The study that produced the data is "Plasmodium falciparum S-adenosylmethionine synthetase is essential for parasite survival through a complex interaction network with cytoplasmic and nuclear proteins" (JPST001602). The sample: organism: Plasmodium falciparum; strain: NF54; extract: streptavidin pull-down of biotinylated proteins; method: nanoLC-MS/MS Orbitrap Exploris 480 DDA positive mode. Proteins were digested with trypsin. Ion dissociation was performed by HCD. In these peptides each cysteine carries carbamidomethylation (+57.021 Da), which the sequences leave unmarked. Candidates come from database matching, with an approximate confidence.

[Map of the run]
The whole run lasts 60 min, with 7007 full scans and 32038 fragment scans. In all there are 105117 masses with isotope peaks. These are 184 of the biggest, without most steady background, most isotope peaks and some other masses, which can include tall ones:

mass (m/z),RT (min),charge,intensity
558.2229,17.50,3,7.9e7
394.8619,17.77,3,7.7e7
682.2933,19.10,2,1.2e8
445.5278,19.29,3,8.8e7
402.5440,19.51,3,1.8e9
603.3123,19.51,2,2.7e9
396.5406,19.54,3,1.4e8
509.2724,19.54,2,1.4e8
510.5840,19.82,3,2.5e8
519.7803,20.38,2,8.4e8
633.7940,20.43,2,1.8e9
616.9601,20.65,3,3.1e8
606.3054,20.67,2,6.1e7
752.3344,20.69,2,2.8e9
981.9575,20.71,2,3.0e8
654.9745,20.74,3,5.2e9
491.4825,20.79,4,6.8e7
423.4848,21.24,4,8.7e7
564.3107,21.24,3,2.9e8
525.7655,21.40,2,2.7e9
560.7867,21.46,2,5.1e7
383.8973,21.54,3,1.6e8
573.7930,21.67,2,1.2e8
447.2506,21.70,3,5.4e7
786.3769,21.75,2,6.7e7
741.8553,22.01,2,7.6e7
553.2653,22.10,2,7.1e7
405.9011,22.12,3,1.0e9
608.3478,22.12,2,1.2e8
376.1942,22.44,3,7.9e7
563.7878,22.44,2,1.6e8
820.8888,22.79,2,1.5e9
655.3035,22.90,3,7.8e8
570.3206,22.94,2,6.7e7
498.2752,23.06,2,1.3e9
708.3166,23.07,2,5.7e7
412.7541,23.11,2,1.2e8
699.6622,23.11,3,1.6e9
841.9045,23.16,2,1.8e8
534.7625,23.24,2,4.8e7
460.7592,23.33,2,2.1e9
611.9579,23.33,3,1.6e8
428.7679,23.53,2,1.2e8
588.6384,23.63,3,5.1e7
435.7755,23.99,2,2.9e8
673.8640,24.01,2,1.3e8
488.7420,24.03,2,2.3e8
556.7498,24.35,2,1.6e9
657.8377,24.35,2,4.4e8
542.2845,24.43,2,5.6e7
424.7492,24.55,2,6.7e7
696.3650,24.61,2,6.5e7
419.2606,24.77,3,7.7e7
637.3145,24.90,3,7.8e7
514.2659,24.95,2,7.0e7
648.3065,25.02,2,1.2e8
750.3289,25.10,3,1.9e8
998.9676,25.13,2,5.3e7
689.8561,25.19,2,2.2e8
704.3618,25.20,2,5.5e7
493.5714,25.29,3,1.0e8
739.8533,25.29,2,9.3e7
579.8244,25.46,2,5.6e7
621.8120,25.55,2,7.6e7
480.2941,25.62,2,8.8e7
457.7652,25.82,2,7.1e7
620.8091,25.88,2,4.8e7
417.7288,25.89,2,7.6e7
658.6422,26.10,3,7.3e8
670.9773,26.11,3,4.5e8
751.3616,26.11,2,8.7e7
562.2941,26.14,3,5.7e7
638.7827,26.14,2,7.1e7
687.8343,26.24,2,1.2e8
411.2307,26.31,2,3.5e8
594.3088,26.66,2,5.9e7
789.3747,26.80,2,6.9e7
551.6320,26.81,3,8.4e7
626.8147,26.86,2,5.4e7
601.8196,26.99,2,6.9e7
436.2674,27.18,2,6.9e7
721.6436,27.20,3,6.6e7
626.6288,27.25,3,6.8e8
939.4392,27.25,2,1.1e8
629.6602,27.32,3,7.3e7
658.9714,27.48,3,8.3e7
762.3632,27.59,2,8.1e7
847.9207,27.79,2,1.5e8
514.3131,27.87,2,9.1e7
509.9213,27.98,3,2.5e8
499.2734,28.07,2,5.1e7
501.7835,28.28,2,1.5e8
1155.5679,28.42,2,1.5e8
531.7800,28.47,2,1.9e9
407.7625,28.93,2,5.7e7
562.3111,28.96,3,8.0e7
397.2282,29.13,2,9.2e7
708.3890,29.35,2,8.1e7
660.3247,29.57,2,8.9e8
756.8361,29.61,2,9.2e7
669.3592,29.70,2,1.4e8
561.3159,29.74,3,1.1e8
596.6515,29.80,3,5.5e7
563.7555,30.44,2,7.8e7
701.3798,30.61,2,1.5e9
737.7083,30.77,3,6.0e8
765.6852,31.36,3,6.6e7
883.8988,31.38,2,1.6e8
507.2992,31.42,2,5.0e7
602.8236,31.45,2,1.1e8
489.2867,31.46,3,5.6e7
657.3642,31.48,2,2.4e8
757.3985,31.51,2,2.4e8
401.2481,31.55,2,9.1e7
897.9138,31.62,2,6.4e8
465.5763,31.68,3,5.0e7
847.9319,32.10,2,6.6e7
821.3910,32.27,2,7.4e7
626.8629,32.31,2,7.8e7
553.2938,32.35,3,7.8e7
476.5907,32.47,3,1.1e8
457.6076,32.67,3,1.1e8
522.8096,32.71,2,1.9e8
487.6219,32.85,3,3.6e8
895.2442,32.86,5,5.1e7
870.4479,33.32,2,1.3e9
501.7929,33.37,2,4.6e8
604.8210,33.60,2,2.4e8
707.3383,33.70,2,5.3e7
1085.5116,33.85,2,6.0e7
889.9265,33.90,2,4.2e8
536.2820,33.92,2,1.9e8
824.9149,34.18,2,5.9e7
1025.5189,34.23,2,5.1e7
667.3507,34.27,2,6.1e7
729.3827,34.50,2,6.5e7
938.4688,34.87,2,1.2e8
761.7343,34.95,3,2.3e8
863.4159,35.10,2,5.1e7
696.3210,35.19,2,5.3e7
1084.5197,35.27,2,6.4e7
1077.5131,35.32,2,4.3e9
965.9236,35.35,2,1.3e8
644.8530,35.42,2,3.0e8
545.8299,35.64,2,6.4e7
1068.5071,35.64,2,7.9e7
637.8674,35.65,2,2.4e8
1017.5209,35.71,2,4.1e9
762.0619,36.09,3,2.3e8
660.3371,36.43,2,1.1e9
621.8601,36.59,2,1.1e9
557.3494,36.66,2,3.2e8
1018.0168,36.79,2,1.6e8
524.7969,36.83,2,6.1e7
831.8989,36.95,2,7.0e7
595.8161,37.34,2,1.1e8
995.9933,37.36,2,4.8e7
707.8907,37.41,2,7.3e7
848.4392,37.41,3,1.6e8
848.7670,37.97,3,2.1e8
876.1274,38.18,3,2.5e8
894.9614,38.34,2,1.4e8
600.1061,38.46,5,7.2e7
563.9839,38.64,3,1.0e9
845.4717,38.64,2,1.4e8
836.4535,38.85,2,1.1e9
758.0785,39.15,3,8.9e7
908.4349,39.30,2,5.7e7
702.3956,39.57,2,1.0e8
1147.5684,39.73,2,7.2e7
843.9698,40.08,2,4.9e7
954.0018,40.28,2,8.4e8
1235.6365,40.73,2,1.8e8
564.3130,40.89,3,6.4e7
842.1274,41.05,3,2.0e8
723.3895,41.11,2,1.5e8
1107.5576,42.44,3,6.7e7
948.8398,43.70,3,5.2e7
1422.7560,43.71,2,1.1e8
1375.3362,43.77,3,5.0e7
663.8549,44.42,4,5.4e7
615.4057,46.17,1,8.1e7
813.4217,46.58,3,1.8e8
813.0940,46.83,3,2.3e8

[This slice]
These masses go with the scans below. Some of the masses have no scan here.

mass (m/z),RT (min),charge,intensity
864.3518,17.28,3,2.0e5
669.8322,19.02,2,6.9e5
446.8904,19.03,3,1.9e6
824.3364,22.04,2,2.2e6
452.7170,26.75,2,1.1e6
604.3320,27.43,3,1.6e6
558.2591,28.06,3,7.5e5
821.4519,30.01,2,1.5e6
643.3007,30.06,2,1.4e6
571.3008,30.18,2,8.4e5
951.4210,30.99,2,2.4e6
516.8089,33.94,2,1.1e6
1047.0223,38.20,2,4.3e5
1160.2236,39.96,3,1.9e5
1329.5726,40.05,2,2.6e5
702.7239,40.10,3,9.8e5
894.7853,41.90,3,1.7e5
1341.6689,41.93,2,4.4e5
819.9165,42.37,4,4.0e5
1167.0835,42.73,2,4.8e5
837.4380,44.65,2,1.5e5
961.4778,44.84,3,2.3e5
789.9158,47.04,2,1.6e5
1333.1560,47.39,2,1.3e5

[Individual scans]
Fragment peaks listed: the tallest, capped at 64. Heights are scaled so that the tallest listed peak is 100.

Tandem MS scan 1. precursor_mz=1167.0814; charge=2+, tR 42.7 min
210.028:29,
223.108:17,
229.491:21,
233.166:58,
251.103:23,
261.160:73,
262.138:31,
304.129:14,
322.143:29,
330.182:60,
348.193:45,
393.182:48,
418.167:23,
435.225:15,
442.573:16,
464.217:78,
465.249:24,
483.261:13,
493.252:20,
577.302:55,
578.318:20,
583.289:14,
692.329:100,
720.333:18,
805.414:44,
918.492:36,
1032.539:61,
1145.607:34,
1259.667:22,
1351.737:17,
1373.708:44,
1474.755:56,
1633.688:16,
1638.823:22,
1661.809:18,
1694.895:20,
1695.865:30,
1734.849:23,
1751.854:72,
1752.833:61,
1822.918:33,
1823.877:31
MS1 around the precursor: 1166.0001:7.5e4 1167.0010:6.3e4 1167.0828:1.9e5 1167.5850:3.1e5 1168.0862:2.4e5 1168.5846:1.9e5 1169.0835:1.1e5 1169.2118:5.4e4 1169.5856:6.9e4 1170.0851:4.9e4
Fragment ions: 262.138 -> y2 +DK, 393.182 -> y3 +M, 464.217 -> y4 +A, 577.302 -> y5 +L, 692.329 -> y6 +D, 805.414 -> y7 +I, 918.492 -> y8 +L, 1032.539 -> y9 +N, 1259.667 -> y11 +NL, 1373.708 -> y12 +N, 1474.755 -> y13 +T, 1751.854 -> y16 +GGY, 1822.918 -> y17 +A, 261.160 -> b2 +FL, 348.193 -> b3 +S, 1734.849 -> y16-NH3, 330.182 -> b3-H2O, 233.166 -> a2, 223.108 -> int. SY-CO, 251.103 -> int. SY, 435.225 -> int. LSYA
Shortlist: {"FLSYAGGYTNNLNLIDLAMDK": 0.99}

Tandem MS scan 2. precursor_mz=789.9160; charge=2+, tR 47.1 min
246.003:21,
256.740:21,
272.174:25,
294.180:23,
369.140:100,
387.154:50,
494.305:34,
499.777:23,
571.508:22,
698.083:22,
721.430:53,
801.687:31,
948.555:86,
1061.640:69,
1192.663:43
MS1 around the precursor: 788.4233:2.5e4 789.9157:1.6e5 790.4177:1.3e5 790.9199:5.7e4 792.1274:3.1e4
Fragment ions: 294.180 -> y2 +FK, 494.305 -> y4 +SL, 721.430 -> y6 +LN, 948.555 -> y8 +NI, 1061.640 -> y9 +L, 1192.663 -> y10 +M, 387.154 -> b3 +EEQ, 369.140 -> b3-H2O
Shortlist: {"EEQMLNILNSLFK": 0.99}

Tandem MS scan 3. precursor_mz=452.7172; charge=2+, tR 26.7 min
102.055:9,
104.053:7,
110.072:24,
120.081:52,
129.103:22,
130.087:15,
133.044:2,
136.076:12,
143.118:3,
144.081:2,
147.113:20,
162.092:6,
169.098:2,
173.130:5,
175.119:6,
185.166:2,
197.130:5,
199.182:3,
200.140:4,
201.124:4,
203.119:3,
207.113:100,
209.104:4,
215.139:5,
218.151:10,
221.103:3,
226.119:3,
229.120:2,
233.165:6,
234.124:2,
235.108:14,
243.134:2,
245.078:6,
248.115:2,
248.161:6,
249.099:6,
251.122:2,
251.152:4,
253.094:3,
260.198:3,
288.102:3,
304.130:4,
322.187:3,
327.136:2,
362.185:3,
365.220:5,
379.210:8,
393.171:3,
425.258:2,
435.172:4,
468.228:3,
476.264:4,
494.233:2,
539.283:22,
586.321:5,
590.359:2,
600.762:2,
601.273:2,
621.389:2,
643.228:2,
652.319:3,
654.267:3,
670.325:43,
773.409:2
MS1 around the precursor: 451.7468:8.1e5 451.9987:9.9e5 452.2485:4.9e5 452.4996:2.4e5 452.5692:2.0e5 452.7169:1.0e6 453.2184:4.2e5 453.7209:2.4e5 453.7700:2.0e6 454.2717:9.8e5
Fragment ions: 147.113 -> y1 +K, 218.151 -> y2 +A, 365.220 -> y3 +F, 539.283 -> y5 +SS, 670.325 -> y6 +M, 235.108 -> b2 +SF, 129.103 -> y1-H2O, 130.087 -> y1-NH3, 200.140 -> y2-H2O, 201.124 -> y2-NH3, 652.319 -> y6-H2O, 435.172 -> b4-H2O, 207.113 -> a2, 104.053 -> immonium M, 120.081 -> immonium F
Shortlist: {"SFMSSFAK": 0.98}

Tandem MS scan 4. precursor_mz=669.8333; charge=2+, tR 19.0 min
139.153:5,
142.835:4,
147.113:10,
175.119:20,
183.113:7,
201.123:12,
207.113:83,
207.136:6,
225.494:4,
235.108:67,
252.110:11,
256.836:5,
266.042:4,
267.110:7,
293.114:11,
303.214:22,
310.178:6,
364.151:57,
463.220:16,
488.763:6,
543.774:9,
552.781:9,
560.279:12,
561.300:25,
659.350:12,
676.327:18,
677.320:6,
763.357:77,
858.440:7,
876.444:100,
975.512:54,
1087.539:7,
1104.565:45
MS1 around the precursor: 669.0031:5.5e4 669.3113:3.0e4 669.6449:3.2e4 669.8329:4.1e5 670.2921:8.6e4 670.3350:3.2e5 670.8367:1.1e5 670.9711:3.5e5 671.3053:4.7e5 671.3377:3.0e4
Fragment ions: 175.119 -> y1 +R, 303.214 -> y2 +K, 561.300 -> y4 +EE, 676.327 -> y5 +D, 763.357 -> y6 +S, 876.444 -> y7 +L, 975.512 -> y8 +V, 1104.565 -> y9 +E, 552.781 -> y9^2+, 235.108 -> b2 +AY, 364.151 -> b3 +E, 463.220 -> b4 +V, 858.440 -> y7-H2O, 543.774 -> y9-H2O^2+, 207.113 -> a2, 183.113 -> int. LS-H2O, 201.123 -> int. LS, 293.114 -> int. YE
Shortlist: {"AYEVLSDEEKR": 0.99}

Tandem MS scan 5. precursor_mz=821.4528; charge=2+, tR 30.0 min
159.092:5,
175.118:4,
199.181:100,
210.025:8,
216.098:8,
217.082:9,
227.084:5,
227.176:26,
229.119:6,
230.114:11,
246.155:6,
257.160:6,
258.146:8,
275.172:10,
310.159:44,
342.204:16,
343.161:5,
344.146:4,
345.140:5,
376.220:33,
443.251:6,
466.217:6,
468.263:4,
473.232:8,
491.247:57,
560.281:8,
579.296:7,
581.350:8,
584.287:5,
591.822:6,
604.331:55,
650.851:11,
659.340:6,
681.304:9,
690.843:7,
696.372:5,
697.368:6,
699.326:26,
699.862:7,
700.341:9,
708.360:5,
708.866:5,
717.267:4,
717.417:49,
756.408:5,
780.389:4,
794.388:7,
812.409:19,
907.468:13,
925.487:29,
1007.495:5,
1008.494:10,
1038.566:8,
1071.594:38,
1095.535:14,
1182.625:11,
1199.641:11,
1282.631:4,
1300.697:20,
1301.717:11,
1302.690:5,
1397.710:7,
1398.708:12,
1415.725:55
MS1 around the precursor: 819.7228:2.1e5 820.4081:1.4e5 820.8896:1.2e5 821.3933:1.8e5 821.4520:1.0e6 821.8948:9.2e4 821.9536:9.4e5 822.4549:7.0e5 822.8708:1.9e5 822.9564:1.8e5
Fragment ions: 275.172 -> y2 +QK, 376.220 -> y3 +T, 491.247 -> y4 +D, 604.331 -> y5 +I, 717.417 -> y6 +I, 1071.594 -> y7 +K[Biotin], 1199.641 -> y8 +Q, 1300.697 -> y9 +T, 650.851 -> y9^2+, 1415.725 -> y10 +D, 708.360 -> y10^2+, 227.176 -> b2 +II, 342.204 -> b3 +D, 443.251 -> b4 +T, 925.487 -> b6 +QK[Biotin], 1038.566 -> b7 +I, 257.160 -> y2-H2O, 258.146 -> y2-NH3, 473.232 -> y4-H2O, 1182.625 -> y8-NH3, 1397.710 -> y10-H2O, 1398.708 -> y10-NH3, 907.468 -> b6-H2O, 199.181 -> a2, 217.082 -> int. DT, 229.119 -> int. ID, 230.114 -> int. TQ, 345.140 -> int. DTQ, 468.263 -> int. K[Biotin]I, 581.350 -> int. K[Biotin]II, 584.287 -> int. TQK[Biotin], 696.372 -> int. K[Biotin]IID, 697.368 -> int. TQK[Biotin]I, 708.866 -> y10^2+ iso1
Shortlist: {"IIDTQK[Biotin]IIDTQK": 0.90}

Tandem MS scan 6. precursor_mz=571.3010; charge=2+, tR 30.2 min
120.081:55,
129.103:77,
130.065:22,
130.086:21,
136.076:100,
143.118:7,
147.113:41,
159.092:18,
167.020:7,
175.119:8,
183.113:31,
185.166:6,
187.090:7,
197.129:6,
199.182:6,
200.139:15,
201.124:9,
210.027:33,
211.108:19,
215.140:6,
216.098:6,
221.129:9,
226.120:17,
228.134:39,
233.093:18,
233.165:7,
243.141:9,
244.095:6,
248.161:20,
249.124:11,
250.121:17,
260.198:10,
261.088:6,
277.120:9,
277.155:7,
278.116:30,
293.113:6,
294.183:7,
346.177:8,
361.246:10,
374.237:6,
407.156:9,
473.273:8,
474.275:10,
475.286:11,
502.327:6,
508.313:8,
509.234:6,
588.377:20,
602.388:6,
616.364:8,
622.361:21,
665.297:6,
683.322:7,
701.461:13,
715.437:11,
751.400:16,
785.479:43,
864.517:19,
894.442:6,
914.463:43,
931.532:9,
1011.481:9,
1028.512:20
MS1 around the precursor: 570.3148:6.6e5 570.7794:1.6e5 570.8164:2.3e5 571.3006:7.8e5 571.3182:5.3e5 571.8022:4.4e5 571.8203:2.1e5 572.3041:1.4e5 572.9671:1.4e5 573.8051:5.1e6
Fragment ions: 147.113 -> y1 +K, 248.161 -> y2 +T, 361.246 -> y3 +L, 508.313 -> y4 +F, 622.361 -> y5 +N, 751.400 -> y6 +E, 914.463 -> y7 +Y, 1028.512 -> y8 +N, 228.134 -> b2 +LN, 894.442 -> b7, 129.103 -> y1-H2O, 130.086 -> y1-NH3, 1011.481 -> y8-NH3, 211.108 -> b2-NH3, 200.139 -> a2, 197.129 -> int. LT-H2O, 215.140 -> int. LT, 216.098 -> int. EN-CO, 244.095 -> int. EN, 250.121 -> int. NY-CO, 278.116 -> int. NY, 293.113 -> int. YE, 407.156 -> int. NYE, 120.081 -> immonium F, 136.076 -> immonium Y
Shortlist: {"LNYENFLTK": 0.99}

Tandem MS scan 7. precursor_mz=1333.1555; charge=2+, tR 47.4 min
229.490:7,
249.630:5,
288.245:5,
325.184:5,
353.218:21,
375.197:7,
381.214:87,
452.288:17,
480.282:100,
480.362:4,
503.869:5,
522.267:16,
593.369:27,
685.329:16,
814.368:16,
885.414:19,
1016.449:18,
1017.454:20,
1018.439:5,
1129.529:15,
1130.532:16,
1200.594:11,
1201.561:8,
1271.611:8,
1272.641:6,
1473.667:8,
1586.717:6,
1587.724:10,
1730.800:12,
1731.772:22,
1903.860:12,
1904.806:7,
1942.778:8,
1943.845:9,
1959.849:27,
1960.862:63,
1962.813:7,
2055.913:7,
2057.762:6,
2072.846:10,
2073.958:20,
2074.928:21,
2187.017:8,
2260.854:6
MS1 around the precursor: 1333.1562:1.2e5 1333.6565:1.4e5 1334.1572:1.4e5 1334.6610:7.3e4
Fragment ions: 375.197 -> y3 +AER, 522.267 -> y4 +F, 685.329 -> y5 +Y, 814.368 -> y6 +E, 885.414 -> y7 +A, 1016.449 -> y8 +M, 1129.529 -> y9 +L, 1200.594 -> y10 +A, 1271.611 -> y11 +A, 1586.717 -> y14 +NSN, 1730.800 -> y16 +GS, 1959.849 -> y19 +GGD, 381.214 -> b4, 480.282 -> b5 +V, 593.369 -> b6 +I, 2055.913 -> y20-NH3, 353.218 -> a4, 452.288 -> a5, 1017.454 -> y8 iso1, 1130.532 -> y9 iso1, 1587.724 -> y14 iso1
Shortlist: {"LN[Ammonia-loss]GLVIIGGDGSNSNAALMAEYFAER": 0.70}

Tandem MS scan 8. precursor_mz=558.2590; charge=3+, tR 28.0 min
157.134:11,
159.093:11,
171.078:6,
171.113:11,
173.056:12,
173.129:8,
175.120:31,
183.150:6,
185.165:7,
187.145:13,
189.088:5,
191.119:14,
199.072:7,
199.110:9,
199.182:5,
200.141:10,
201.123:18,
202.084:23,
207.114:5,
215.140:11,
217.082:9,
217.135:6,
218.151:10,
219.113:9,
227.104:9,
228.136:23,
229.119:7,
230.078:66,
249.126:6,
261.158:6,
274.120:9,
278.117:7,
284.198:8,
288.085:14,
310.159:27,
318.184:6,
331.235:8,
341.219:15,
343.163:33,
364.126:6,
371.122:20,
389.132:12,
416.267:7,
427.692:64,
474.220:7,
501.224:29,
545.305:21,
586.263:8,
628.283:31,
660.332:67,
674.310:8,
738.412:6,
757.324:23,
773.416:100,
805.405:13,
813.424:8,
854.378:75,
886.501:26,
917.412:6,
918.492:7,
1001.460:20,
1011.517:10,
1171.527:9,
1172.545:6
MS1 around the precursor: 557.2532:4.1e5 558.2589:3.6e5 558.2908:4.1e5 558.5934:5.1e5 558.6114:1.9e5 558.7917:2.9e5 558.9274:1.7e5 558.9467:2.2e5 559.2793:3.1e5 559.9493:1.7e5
Fragment ions: 175.120 -> y1 +R, 628.283 -> y6, 757.324 -> y7 +E, 854.378 -> y8 +P, 427.692 -> y8^2+, 1001.460 -> y9 +F, 501.224 -> y9^2+, 173.056 -> b2 +N[Deamidated]G, 288.085 -> b3 +D, 389.132 -> b4 +T, 371.122 -> b4-H2O, 202.084 -> int. GGS, 284.198 -> int. IGI, 318.184 -> int. GIF
Shortlist: {"N[Deamidated]GDTIGIFPEGGSHDR": 0.98}

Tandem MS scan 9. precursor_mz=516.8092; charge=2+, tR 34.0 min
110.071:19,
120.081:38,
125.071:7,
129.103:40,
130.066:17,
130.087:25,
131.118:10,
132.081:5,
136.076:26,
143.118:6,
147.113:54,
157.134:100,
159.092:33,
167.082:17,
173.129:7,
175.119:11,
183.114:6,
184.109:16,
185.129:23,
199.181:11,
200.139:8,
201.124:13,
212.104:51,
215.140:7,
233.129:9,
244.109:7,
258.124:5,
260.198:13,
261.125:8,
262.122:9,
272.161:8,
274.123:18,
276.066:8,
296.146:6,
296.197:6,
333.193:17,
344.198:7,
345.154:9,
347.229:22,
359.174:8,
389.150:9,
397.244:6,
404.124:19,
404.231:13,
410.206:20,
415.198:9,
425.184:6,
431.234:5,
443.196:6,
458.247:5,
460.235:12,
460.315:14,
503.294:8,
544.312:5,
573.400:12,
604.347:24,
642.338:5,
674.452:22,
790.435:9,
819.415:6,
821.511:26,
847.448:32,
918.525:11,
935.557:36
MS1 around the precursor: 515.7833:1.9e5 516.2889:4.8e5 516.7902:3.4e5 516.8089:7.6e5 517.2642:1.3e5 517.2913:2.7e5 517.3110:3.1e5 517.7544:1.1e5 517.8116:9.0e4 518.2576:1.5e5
Fragment ions: 147.113 -> y1 +K, 260.198 -> y2 +I, 347.229 -> y3 +S, 460.315 -> y4 +I, 573.400 -> y5 +L, 674.452 -> y6 +T, 821.511 -> y7 +F, 935.557 -> y8 +N, 212.104 -> b2 +PN, 359.174 -> b3 +F, 129.103 -> y1-H2O, 130.087 -> y1-NH3, 918.525 -> y8-NH3, 443.196 -> b4-NH3, 184.109 -> a2, 120.081 -> immonium F
Shortlist: {"PNFTLISIK": 0.99}

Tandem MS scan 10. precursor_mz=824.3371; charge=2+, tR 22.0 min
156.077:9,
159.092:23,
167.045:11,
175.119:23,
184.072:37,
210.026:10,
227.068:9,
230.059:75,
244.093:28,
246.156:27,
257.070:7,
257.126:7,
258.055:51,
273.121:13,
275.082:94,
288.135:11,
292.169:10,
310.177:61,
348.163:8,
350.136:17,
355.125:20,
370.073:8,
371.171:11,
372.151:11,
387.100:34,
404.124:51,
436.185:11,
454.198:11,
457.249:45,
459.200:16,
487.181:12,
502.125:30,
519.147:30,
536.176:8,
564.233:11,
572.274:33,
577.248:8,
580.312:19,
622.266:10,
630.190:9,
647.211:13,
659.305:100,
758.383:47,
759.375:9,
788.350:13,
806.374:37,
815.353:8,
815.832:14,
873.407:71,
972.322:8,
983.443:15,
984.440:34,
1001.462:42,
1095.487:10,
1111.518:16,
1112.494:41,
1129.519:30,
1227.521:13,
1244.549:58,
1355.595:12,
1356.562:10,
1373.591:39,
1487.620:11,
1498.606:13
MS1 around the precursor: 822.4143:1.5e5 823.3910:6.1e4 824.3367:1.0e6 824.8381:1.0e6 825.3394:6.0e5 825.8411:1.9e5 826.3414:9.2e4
Fragment ions: 310.177 -> y2 +YK, 457.249 -> y3 +F, 572.274 -> y4 +D, 659.305 -> y5 +S, 873.407 -> y7 +DV, 1001.462 -> y8 +Q, 1129.519 -> y9 +Q, 1244.549 -> y10 +D, 1373.591 -> y11 +E, 275.082 -> b2 +CN, 404.124 -> b3 +E, 519.147 -> b4 +D, 647.211 -> b5 +Q, 292.169 -> y2-H2O, 983.443 -> y8-H2O, 984.440 -> y8-NH3, 1111.518 -> y9-H2O, 1112.494 -> y9-NH3, 1227.521 -> y10-NH3, 1356.562 -> y11-NH3, 257.070 -> b2-H2O, 258.055 -> b2-NH3, 387.100 -> b3-NH3, 502.125 -> b4-NH3, 630.190 -> b5-NH3, 244.093 -> int. NE, 257.126 -> int. QQ, 350.136 -> int. SDF, 372.151 -> int. DQQ, 487.181 -> int. NEDQ
Shortlist: {"CNEDQQDVSDFYK": 0.99}

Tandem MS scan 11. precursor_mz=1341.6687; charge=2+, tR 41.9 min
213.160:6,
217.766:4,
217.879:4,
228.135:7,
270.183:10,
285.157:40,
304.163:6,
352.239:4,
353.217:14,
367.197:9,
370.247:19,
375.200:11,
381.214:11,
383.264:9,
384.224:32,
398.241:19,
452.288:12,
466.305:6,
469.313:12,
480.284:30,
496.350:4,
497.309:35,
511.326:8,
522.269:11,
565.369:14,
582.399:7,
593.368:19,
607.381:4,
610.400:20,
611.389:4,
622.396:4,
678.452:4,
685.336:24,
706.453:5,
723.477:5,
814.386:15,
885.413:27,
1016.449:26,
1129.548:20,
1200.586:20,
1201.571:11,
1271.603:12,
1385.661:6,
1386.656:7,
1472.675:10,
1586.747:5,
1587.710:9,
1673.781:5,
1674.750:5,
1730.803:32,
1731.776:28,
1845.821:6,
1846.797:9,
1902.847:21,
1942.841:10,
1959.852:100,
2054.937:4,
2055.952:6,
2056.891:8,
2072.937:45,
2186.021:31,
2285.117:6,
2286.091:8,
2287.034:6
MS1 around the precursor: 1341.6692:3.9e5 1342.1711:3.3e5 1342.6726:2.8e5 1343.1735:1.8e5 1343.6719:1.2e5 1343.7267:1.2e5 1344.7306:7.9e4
Fragment ions: 304.163 -> y2 +ER, 375.200 -> y3 +A, 522.269 -> y4 +F, 685.336 -> y5 +Y, 814.386 -> y6 +E, 885.413 -> y7 +A, 1016.449 -> y8 +M, 1129.548 -> y9 +L, 1200.586 -> y10 +A, 1271.603 -> y11 +A, 1385.661 -> y12 +N, 1472.675 -> y13 +S, 1586.747 -> y14 +N, 1673.781 -> y15 +S, 1730.803 -> y16 +G, 1845.821 -> y17 +D, 1902.847 -> y18 +G, 1959.852 -> y19 +G, 2072.937 -> y20 +I, 2186.021 -> y21 +I, 2285.117 -> y22 +V, 228.135 -> b2 +LN, 285.157 -> b3 +G, 398.241 -> b4 +L, 497.309 -> b5 +V, 610.400 -> b6 +I, 723.477 -> b7 +I, 1942.841 -> y19-NH3, 2054.937 -> y20-H2O, 381.214 -> b4-NH3, 480.284 -> b5-NH3, 593.368 -> b6-NH3, 706.453 -> b7-NH3, 370.247 -> a4, 469.313 -> a5, 582.399 -> a6, 213.160 -> int. LV, 270.183 -> int. GLV, 383.264 -> int. GLVI, 384.224 -> int. NGLV, 1386.656 -> y12 iso1, 2055.952 -> y20-H2O iso1
Shortlist: {"LNGLVIIGGDGSNSNAALMAEYFAER": 0.95}

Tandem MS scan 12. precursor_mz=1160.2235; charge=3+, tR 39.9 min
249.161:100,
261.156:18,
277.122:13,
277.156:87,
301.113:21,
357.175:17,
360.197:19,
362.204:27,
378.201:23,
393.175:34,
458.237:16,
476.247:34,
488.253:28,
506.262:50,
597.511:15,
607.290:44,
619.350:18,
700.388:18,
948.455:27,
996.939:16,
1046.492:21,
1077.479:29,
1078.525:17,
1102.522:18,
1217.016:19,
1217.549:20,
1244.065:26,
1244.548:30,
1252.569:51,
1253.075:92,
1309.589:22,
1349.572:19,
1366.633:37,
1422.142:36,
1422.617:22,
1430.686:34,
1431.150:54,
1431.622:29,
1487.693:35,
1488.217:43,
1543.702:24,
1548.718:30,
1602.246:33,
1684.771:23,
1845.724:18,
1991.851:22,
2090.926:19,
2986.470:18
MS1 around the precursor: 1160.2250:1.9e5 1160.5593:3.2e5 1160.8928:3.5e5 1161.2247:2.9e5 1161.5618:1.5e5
Fragment ions: 261.156 -> y2 +NK, 362.204 -> y3 +T, 476.247 -> y4 +N, 607.290 -> y5 +M, 948.455 -> y8 +NNI, 1077.479 -> y9 +E, 1684.771 -> y14, 1991.851 -> y16 +FC, 2090.926 -> y17 +V, 1102.522 -> y18^2+ +I, 1252.569 -> y21^2+ +AND, 277.156 -> b2 +IY, 378.201 -> b3 +T, 506.262 -> b4 +Q, 619.350 -> b5 +I, 458.237 -> y4-H2O, 1244.065 -> y21-NH3^2+, 1422.142 -> y24-NH3^2+, 360.197 -> b3-H2O, 488.253 -> b4-H2O, 249.161 -> a2, 301.113 -> int. AND, 357.175 -> int. IEN, 393.175 -> int. YTQ, 1253.075 -> y21^2+ iso1
Shortlist: {"IYTQIENIANDIVFCHNDLQENNIMNTNK": 0.99}

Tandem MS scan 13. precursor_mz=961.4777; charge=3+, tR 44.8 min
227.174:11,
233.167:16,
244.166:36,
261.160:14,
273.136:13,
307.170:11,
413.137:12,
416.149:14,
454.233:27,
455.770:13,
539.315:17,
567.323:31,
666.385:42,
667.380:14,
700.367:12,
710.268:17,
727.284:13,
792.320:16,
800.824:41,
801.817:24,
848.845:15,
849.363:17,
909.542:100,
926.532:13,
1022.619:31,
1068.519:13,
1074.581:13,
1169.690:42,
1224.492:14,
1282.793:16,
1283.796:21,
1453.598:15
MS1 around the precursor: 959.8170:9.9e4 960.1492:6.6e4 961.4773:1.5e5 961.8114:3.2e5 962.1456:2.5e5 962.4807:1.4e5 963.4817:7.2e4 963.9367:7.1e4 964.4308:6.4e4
Fragment ions: 244.166 -> y2 +PK, 909.542 -> y8, 1022.619 -> y9 +I, 1169.690 -> y10 +F, 1282.793 -> y11 +L, 1224.492 -> b11, 727.284 -> b13^2+ +DN, 800.824 -> b14^2+ +F, 792.320 -> b14-NH3^2+, 848.845 -> b15-NH3^2+, 233.167 -> int. FL-CO, 261.160 -> int. FL, 454.233 -> int. PLNE, 666.385 -> int. PLNELV, 1283.796 -> y11 iso1
Shortlist: {"NNHSTNQQNDADNFLFIPLNELVPK": 0.90}

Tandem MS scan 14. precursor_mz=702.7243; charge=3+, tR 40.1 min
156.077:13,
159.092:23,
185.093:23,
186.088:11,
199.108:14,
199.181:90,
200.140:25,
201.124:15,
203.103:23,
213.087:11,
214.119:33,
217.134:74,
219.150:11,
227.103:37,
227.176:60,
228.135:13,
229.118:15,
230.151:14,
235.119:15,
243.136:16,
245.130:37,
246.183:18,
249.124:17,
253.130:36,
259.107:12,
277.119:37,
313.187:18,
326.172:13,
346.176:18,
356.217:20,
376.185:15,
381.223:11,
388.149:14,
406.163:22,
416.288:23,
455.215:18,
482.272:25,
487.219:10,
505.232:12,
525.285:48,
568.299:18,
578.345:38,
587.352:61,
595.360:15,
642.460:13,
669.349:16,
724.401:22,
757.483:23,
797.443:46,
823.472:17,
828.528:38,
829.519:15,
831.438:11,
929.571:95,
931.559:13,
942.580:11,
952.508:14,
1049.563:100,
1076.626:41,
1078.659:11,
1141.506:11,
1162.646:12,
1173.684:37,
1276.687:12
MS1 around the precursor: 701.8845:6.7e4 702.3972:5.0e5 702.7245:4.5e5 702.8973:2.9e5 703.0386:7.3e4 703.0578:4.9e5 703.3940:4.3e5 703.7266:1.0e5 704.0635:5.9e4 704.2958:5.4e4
Fragment ions: 156.077 -> y1 +H, 253.130 -> y2 +P, 381.223 -> y3 +K, 482.272 -> y4 +T, 595.360 -> y5 +I, 724.401 -> y6 +E, 823.472 -> y7 +V, 952.508 -> y8 +E, 1049.563 -> y9 +P, 525.285 -> y9^2+, 1162.646 -> y10 +I, 1276.687 -> y11 +N, 227.176 -> b2 +LL, 356.217 -> b3 +E, 235.119 -> y2-H2O, 199.181 -> a2, 313.187 -> int. VVN, 326.172 -> int. PEV, 376.185 -> int. FEV, 388.149 -> int. EFE-H2O, 406.163 -> int. EFE, 455.215 -> int. PEVE, 505.232 -> int. EFEV, 568.299 -> int. PEVEI, 669.349 -> int. PEVEIT
Shortlist: {"LLEFEVVNIPEVEITKPH": 0.99}

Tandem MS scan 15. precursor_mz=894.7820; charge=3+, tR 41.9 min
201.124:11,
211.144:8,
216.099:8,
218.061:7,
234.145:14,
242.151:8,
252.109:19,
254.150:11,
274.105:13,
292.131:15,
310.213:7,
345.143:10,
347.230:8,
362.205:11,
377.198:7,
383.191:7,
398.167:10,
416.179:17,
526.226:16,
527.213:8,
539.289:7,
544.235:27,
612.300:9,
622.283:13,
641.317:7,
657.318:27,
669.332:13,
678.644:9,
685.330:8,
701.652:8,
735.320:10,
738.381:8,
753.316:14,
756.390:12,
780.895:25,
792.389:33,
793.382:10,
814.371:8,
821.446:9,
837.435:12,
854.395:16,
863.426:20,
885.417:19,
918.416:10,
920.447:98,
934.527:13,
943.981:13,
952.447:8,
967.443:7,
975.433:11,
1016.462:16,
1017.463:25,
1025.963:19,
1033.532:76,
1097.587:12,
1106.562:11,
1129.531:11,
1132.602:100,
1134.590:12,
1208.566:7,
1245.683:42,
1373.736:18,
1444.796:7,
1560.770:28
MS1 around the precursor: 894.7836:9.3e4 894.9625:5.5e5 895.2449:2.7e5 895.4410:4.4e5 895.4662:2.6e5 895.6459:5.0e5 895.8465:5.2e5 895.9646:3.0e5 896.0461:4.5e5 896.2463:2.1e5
Same neutral mass as scan 11, in a different charge state and at about the same time. Shared peaks include that scan's y5, y6, y7, y8 and y9.
Fragment ions: 685.330 -> y5, 814.371 -> y6 +E, 885.417 -> y7 +A, 1016.462 -> y8 +M, 1129.531 -> y9 +L, 934.527 -> b10-H2O
Shortlist: {"LNGLVIIGGDGSNSNAALMAEYFAER": 0.60}
Another precursor seems to contribute: TGDAAQIVIGAGINMAMR, 2+, precursor 894.96. Ions: 274.105 -> b3, 345.143 -> b4, 377.198 -> y3, 416.179 -> b5, 544.235 -> b6, 622.283 -> y5, 657.318 -> b7, 756.390 -> b8, 792.389 -> y7, 863.426 -> y8, 920.447 -> y9, 1033.532 -> y10, 1132.602 -> y11, 1245.683 -> y12, 1373.736 -> y13

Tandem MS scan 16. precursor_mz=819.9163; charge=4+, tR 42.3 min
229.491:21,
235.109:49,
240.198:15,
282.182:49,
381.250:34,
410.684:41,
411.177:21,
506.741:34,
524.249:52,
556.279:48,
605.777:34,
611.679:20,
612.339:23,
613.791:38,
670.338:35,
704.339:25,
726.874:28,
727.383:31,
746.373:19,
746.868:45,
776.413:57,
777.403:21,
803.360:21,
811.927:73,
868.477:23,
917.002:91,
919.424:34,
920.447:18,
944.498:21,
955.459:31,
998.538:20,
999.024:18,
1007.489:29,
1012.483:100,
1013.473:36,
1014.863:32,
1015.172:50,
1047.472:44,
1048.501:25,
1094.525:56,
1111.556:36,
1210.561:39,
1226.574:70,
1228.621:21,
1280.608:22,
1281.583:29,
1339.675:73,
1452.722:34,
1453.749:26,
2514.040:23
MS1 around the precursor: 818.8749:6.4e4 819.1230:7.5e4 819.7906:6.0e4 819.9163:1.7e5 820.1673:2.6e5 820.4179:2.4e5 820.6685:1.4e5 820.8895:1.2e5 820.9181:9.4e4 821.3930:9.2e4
Fragment ions: 955.459 -> y8, 1012.483 -> y9 +G, 506.741 -> y9^2+, 1111.556 -> y10 +V, 556.279 -> y10^2+, 1226.574 -> y11 +D, 613.791 -> y11^2+, 1339.675 -> y12 +L, 670.338 -> y12^2+, 1452.722 -> y13 +I, 726.874 -> y13^2+, 776.413 -> y14^2+ +V, 811.927 -> y15^2+ +A, 868.477 -> y16^2+ +L, 917.002 -> y17^2+ +P, 998.538 -> y18^2+ +Y, 1014.863 -> y27^3+, 235.109 -> b2 +FS, 803.360 -> b7, 1281.583 -> b11, 1094.525 -> y10-NH3, 1228.621 -> y22-H2O^2+, 282.182 -> int. PLA, 381.250 -> int. PLAV
Shortlist: {"FSPDNLEHNVQYPLAVILDVGHNETAIDR": 0.90}

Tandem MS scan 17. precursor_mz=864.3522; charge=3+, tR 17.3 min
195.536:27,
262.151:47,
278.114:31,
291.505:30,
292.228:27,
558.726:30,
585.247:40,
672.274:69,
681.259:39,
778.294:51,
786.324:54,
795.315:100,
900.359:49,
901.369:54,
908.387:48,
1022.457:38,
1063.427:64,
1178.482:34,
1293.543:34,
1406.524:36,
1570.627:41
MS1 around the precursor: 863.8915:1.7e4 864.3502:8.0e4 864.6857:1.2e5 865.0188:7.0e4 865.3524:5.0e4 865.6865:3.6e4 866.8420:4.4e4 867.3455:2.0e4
Fragment ions: 262.151 -> y2 +SR, 585.247 -> y4 +YC, 672.274 -> y5 +S, 786.324 -> y6 +N, 900.359 -> y7 +N, 1063.427 -> y8 +Y, 1406.524 -> y11 +NND, 681.259 -> b6, 795.315 -> b7 +N, 908.387 -> b8 +I, 1022.457 -> b9 +N, 778.294 -> b7-NH3, 278.114 -> int. NY, 901.369 -> y7 iso1
Shortlist: {"NSHNNNNINYNNDYNNSYCSR": 0.99}

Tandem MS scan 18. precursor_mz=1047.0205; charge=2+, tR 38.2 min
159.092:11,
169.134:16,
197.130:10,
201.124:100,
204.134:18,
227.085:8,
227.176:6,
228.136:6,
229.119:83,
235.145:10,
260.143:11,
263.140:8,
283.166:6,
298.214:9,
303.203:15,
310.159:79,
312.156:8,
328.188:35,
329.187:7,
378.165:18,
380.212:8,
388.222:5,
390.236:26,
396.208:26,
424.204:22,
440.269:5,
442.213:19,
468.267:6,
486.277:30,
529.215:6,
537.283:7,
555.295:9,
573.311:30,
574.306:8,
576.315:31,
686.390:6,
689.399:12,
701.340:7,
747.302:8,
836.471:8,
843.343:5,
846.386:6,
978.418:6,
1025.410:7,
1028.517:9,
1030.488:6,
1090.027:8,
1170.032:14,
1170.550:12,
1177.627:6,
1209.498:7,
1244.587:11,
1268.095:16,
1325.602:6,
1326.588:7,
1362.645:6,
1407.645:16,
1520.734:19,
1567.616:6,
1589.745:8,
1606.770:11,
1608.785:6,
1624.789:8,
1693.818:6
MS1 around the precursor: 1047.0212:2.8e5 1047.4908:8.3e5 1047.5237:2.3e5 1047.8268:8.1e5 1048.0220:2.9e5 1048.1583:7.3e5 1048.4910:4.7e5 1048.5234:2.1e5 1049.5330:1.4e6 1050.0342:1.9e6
Fragment ions: 486.277 -> y2 +K[Biotin]L, 573.311 -> y3 +S, 686.390 -> y4 +L, 1028.517 -> b10, 1244.587 -> b12 +SE, 1407.645 -> b13 +Y, 1520.734 -> b14 +L, 468.267 -> y2-H2O, 555.295 -> y3-H2O, 1589.745 -> b15-H2O
Shortlist: {"VAMKPSEEGVSEYLSK[Biotin]L": 0.40}

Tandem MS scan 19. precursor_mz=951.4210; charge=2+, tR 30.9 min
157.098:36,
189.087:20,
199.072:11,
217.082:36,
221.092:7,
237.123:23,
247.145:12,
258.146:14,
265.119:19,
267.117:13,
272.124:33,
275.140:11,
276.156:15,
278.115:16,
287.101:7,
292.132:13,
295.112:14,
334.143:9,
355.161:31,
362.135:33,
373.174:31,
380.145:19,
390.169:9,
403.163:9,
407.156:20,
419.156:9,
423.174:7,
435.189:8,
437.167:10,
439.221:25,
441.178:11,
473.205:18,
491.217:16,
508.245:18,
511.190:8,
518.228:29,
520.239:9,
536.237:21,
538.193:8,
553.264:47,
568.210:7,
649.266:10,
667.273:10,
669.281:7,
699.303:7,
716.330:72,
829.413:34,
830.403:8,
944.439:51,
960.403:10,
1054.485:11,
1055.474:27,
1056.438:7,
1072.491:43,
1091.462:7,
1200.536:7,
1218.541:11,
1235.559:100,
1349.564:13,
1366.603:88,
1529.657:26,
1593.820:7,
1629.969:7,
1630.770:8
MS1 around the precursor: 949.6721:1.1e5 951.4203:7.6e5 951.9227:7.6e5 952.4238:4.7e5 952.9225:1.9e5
Fragment ions: 276.156 -> y2 +EK, 439.221 -> y3 +Y, 553.264 -> y4 +N, 716.330 -> y5 +Y, 829.413 -> y6 +I, 944.439 -> y7 +D, 1072.491 -> y8 +Q, 1235.559 -> y9 +Y, 1366.603 -> y10 +M, 1529.657 -> y11 +Y, 157.098 -> b2 +GV, 272.124 -> b3 +D, 373.174 -> b4 +T, 536.237 -> b5 +Y, 667.273 -> b6 +M, 1349.564 -> b11, 258.146 -> y2-H2O, 699.303 -> y5-NH3, 1054.485 -> y8-H2O, 1055.474 -> y8-NH3, 1218.541 -> y9-NH3, 355.161 -> b4-H2O, 518.228 -> b5-H2O, 649.266 -> b6-H2O, 508.245 -> a5, 189.087 -> int. DT-CO, 199.072 -> int. DT-H2O, 217.082 -> int. DT, 237.123 -> int. TY-CO, 265.119 -> int. TY, 267.117 -> int. YM-CO, 278.115 -> int. YN, 292.132 -> int. YQ, 295.112 -> int. YM, 362.135 -> int. DTY-H2O, 380.145 -> int. DTY, 407.156 -> int. YQD, 441.178 -> int. YNY, 511.190 -> int. DTYM, 520.239 -> int. YQDI
Shortlist: {"GVDTYMYQDIYNYEK": 0.99}

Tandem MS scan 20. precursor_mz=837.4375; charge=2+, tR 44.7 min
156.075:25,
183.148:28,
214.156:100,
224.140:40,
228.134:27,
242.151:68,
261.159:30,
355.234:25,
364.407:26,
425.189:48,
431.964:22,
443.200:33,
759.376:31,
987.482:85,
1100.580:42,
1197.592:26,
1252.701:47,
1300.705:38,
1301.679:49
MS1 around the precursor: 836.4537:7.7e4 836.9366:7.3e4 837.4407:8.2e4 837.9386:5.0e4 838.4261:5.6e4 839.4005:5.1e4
Fragment ions: -
Shortlist: no peptide assigned

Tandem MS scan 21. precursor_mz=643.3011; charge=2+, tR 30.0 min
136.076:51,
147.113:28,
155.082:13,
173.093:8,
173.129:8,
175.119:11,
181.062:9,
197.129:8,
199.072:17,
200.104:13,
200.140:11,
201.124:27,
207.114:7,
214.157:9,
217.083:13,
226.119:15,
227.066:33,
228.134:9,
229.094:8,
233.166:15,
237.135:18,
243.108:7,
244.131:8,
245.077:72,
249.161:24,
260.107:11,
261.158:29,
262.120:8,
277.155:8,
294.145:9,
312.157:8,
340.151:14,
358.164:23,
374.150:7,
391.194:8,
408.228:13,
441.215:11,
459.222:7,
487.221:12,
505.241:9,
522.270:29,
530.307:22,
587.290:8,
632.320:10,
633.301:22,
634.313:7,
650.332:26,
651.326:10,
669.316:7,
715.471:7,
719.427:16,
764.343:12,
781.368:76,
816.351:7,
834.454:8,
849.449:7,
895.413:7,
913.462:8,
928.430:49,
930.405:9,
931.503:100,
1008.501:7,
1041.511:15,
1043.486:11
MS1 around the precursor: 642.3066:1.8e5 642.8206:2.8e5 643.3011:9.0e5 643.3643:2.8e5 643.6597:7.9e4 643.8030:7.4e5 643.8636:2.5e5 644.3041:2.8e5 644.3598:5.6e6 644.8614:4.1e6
Fragment ions: 147.113 -> y1 +K, 261.158 -> y2 +N, 408.228 -> y3 +F, 522.270 -> y4 +N, 650.332 -> y5 +Q, 781.368 -> y6 +M, 391.194 -> y6^2+, 928.430 -> y7 +F, 1041.511 -> y8 +L, 245.077 -> b2 +ED, 358.164 -> b3 +L, 764.343 -> b6 +FMQ, 244.131 -> y2-NH3, 505.241 -> y4-NH3, 633.301 -> y5-NH3, 227.066 -> b2-H2O, 340.151 -> b3-H2O, 487.221 -> b4-H2O, 217.083 -> a2, 243.108 -> int. QN, 260.107 -> int. MQ, 262.120 -> int. NF, 374.150 -> int. MQN
Shortlist: {"EDLFMQNFNK": 0.99}

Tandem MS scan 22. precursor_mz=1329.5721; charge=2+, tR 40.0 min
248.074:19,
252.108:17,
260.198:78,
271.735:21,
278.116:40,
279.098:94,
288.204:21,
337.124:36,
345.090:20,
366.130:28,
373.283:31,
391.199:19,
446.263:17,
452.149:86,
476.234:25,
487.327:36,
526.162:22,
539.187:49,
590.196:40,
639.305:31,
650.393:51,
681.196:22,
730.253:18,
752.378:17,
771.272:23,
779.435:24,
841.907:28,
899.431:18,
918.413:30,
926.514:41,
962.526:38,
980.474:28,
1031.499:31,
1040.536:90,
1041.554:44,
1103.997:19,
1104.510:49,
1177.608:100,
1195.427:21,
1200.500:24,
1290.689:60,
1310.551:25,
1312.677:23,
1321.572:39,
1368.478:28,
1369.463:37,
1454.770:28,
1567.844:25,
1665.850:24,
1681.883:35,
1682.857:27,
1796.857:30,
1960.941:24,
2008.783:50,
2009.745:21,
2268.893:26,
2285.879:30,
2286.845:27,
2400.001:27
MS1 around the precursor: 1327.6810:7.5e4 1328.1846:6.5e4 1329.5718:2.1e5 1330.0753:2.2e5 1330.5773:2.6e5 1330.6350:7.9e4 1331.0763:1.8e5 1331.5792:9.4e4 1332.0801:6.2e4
Fragment ions: 260.198 -> y2 +IK, 373.283 -> y3 +L, 487.327 -> y4 +N, 650.393 -> y5 +Y, 779.435 -> y6 +E, 926.514 -> y7 +F, 1040.536 -> y8 +N, 1177.608 -> y9 +H, 1290.689 -> y10 +L, 1796.857 -> y14, 980.474 -> y15^2+ +Y, 1103.997 -> y17^2+ +SC, 337.124 -> b2 +[Acetyl]-MY, 452.149 -> b3 +D, 539.187 -> b4 +S, 1368.478 -> b10, 2008.783 -> b15, 2285.879 -> b17 +YN, 681.196 -> b5-H2O, 248.074 -> int. SC, 278.116 -> int. NY, 279.098 -> int. YD, 366.130 -> int. YDS, 391.199 -> int. NYL, 526.162 -> int. YDSC
Shortlist: {"[Acetyl]-MYDSCYDNNYLHNFEYNLIK": 0.99}

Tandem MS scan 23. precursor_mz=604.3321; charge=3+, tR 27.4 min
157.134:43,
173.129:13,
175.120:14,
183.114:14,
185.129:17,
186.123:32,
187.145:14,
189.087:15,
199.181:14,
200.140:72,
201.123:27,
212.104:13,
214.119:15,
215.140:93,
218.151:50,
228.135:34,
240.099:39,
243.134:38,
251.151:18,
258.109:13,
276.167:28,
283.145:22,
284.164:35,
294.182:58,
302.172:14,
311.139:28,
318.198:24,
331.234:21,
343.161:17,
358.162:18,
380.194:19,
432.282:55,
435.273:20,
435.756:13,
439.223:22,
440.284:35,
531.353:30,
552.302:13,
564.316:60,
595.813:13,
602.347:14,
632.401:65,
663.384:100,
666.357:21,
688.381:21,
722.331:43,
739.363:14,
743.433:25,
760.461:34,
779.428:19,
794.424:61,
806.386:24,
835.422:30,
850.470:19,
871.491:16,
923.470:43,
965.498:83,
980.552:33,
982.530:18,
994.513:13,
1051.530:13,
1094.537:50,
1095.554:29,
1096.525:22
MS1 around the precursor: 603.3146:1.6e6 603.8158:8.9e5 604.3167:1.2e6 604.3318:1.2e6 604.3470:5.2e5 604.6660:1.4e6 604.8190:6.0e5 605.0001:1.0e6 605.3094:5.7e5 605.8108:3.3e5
Fragment ions: 218.151 -> y2 +AK, 331.234 -> y3 +I, 432.282 -> y4 +T, 531.353 -> y5 +V, 632.401 -> y6 +T, 760.461 -> y7 +Q, 185.129 -> b2 +AI, 435.273 -> b4 +LH, 564.316 -> b5 +E, 663.384 -> b6 +V, 794.424 -> b7 +M, 923.470 -> b8 +E, 1051.530 -> b9 +Q, 200.140 -> y2-H2O, 201.123 -> y2-NH3, 743.433 -> y7-NH3, 871.491 -> y8-NH3, 435.756 -> y8-H2O^2+, 157.134 -> a2, 284.164 -> int. TVT-H2O, 302.172 -> int. TVT, 380.194 -> int. LHE
Shortlist: {"AILHEVMEQQTVTIAK": 0.99}

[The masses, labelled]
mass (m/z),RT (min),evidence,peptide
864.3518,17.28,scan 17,NSHNNNNINYNNDYNNSYCSR
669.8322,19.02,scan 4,AYEVLSDEEKR
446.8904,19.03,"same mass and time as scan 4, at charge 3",AYEVLSDEEKR
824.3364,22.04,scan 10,CNEDQQDVSDFYK
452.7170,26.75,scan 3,SFMSSFAK
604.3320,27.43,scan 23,AILHEVMEQQTVTIAK
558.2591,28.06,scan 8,N[Deamidated]GDTIGIFPEGGSHDR
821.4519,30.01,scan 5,IIDTQK[Biotin]IIDTQK
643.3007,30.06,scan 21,EDLFMQNFNK
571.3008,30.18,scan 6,LNYENFLTK
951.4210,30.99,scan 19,GVDTYMYQDIYNYEK
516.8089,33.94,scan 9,PNFTLISIK
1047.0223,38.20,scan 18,VAMKPSEEGVSEYLSK[Biotin]L (only a guess)
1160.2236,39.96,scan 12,IYTQIENIANDIVFCHNDLQENNIMNTNK
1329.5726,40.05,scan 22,[Acetyl]-MYDSCYDNNYLHNFEYNLIK
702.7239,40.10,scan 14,LLEFEVVNIPEVEITKPH
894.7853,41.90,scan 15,LNGLVIIGGDGSNSNAALMAEYFAER (uncertain)
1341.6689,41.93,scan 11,LNGLVIIGGDGSNSNAALMAEYFAER
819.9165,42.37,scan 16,FSPDNLEHNVQYPLAVILDVGHNETAIDR
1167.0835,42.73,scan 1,FLSYAGGYTNNLNLIDLAMDK
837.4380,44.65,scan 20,no label
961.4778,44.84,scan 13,NNHSTNQQNDADNFLFIPLNELVPK
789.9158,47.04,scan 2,EEQMLNILNSLFK
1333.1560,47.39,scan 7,LN[Ammonia-loss]GLVIIGGDGSNSNAALMAEYFAER (uncertain)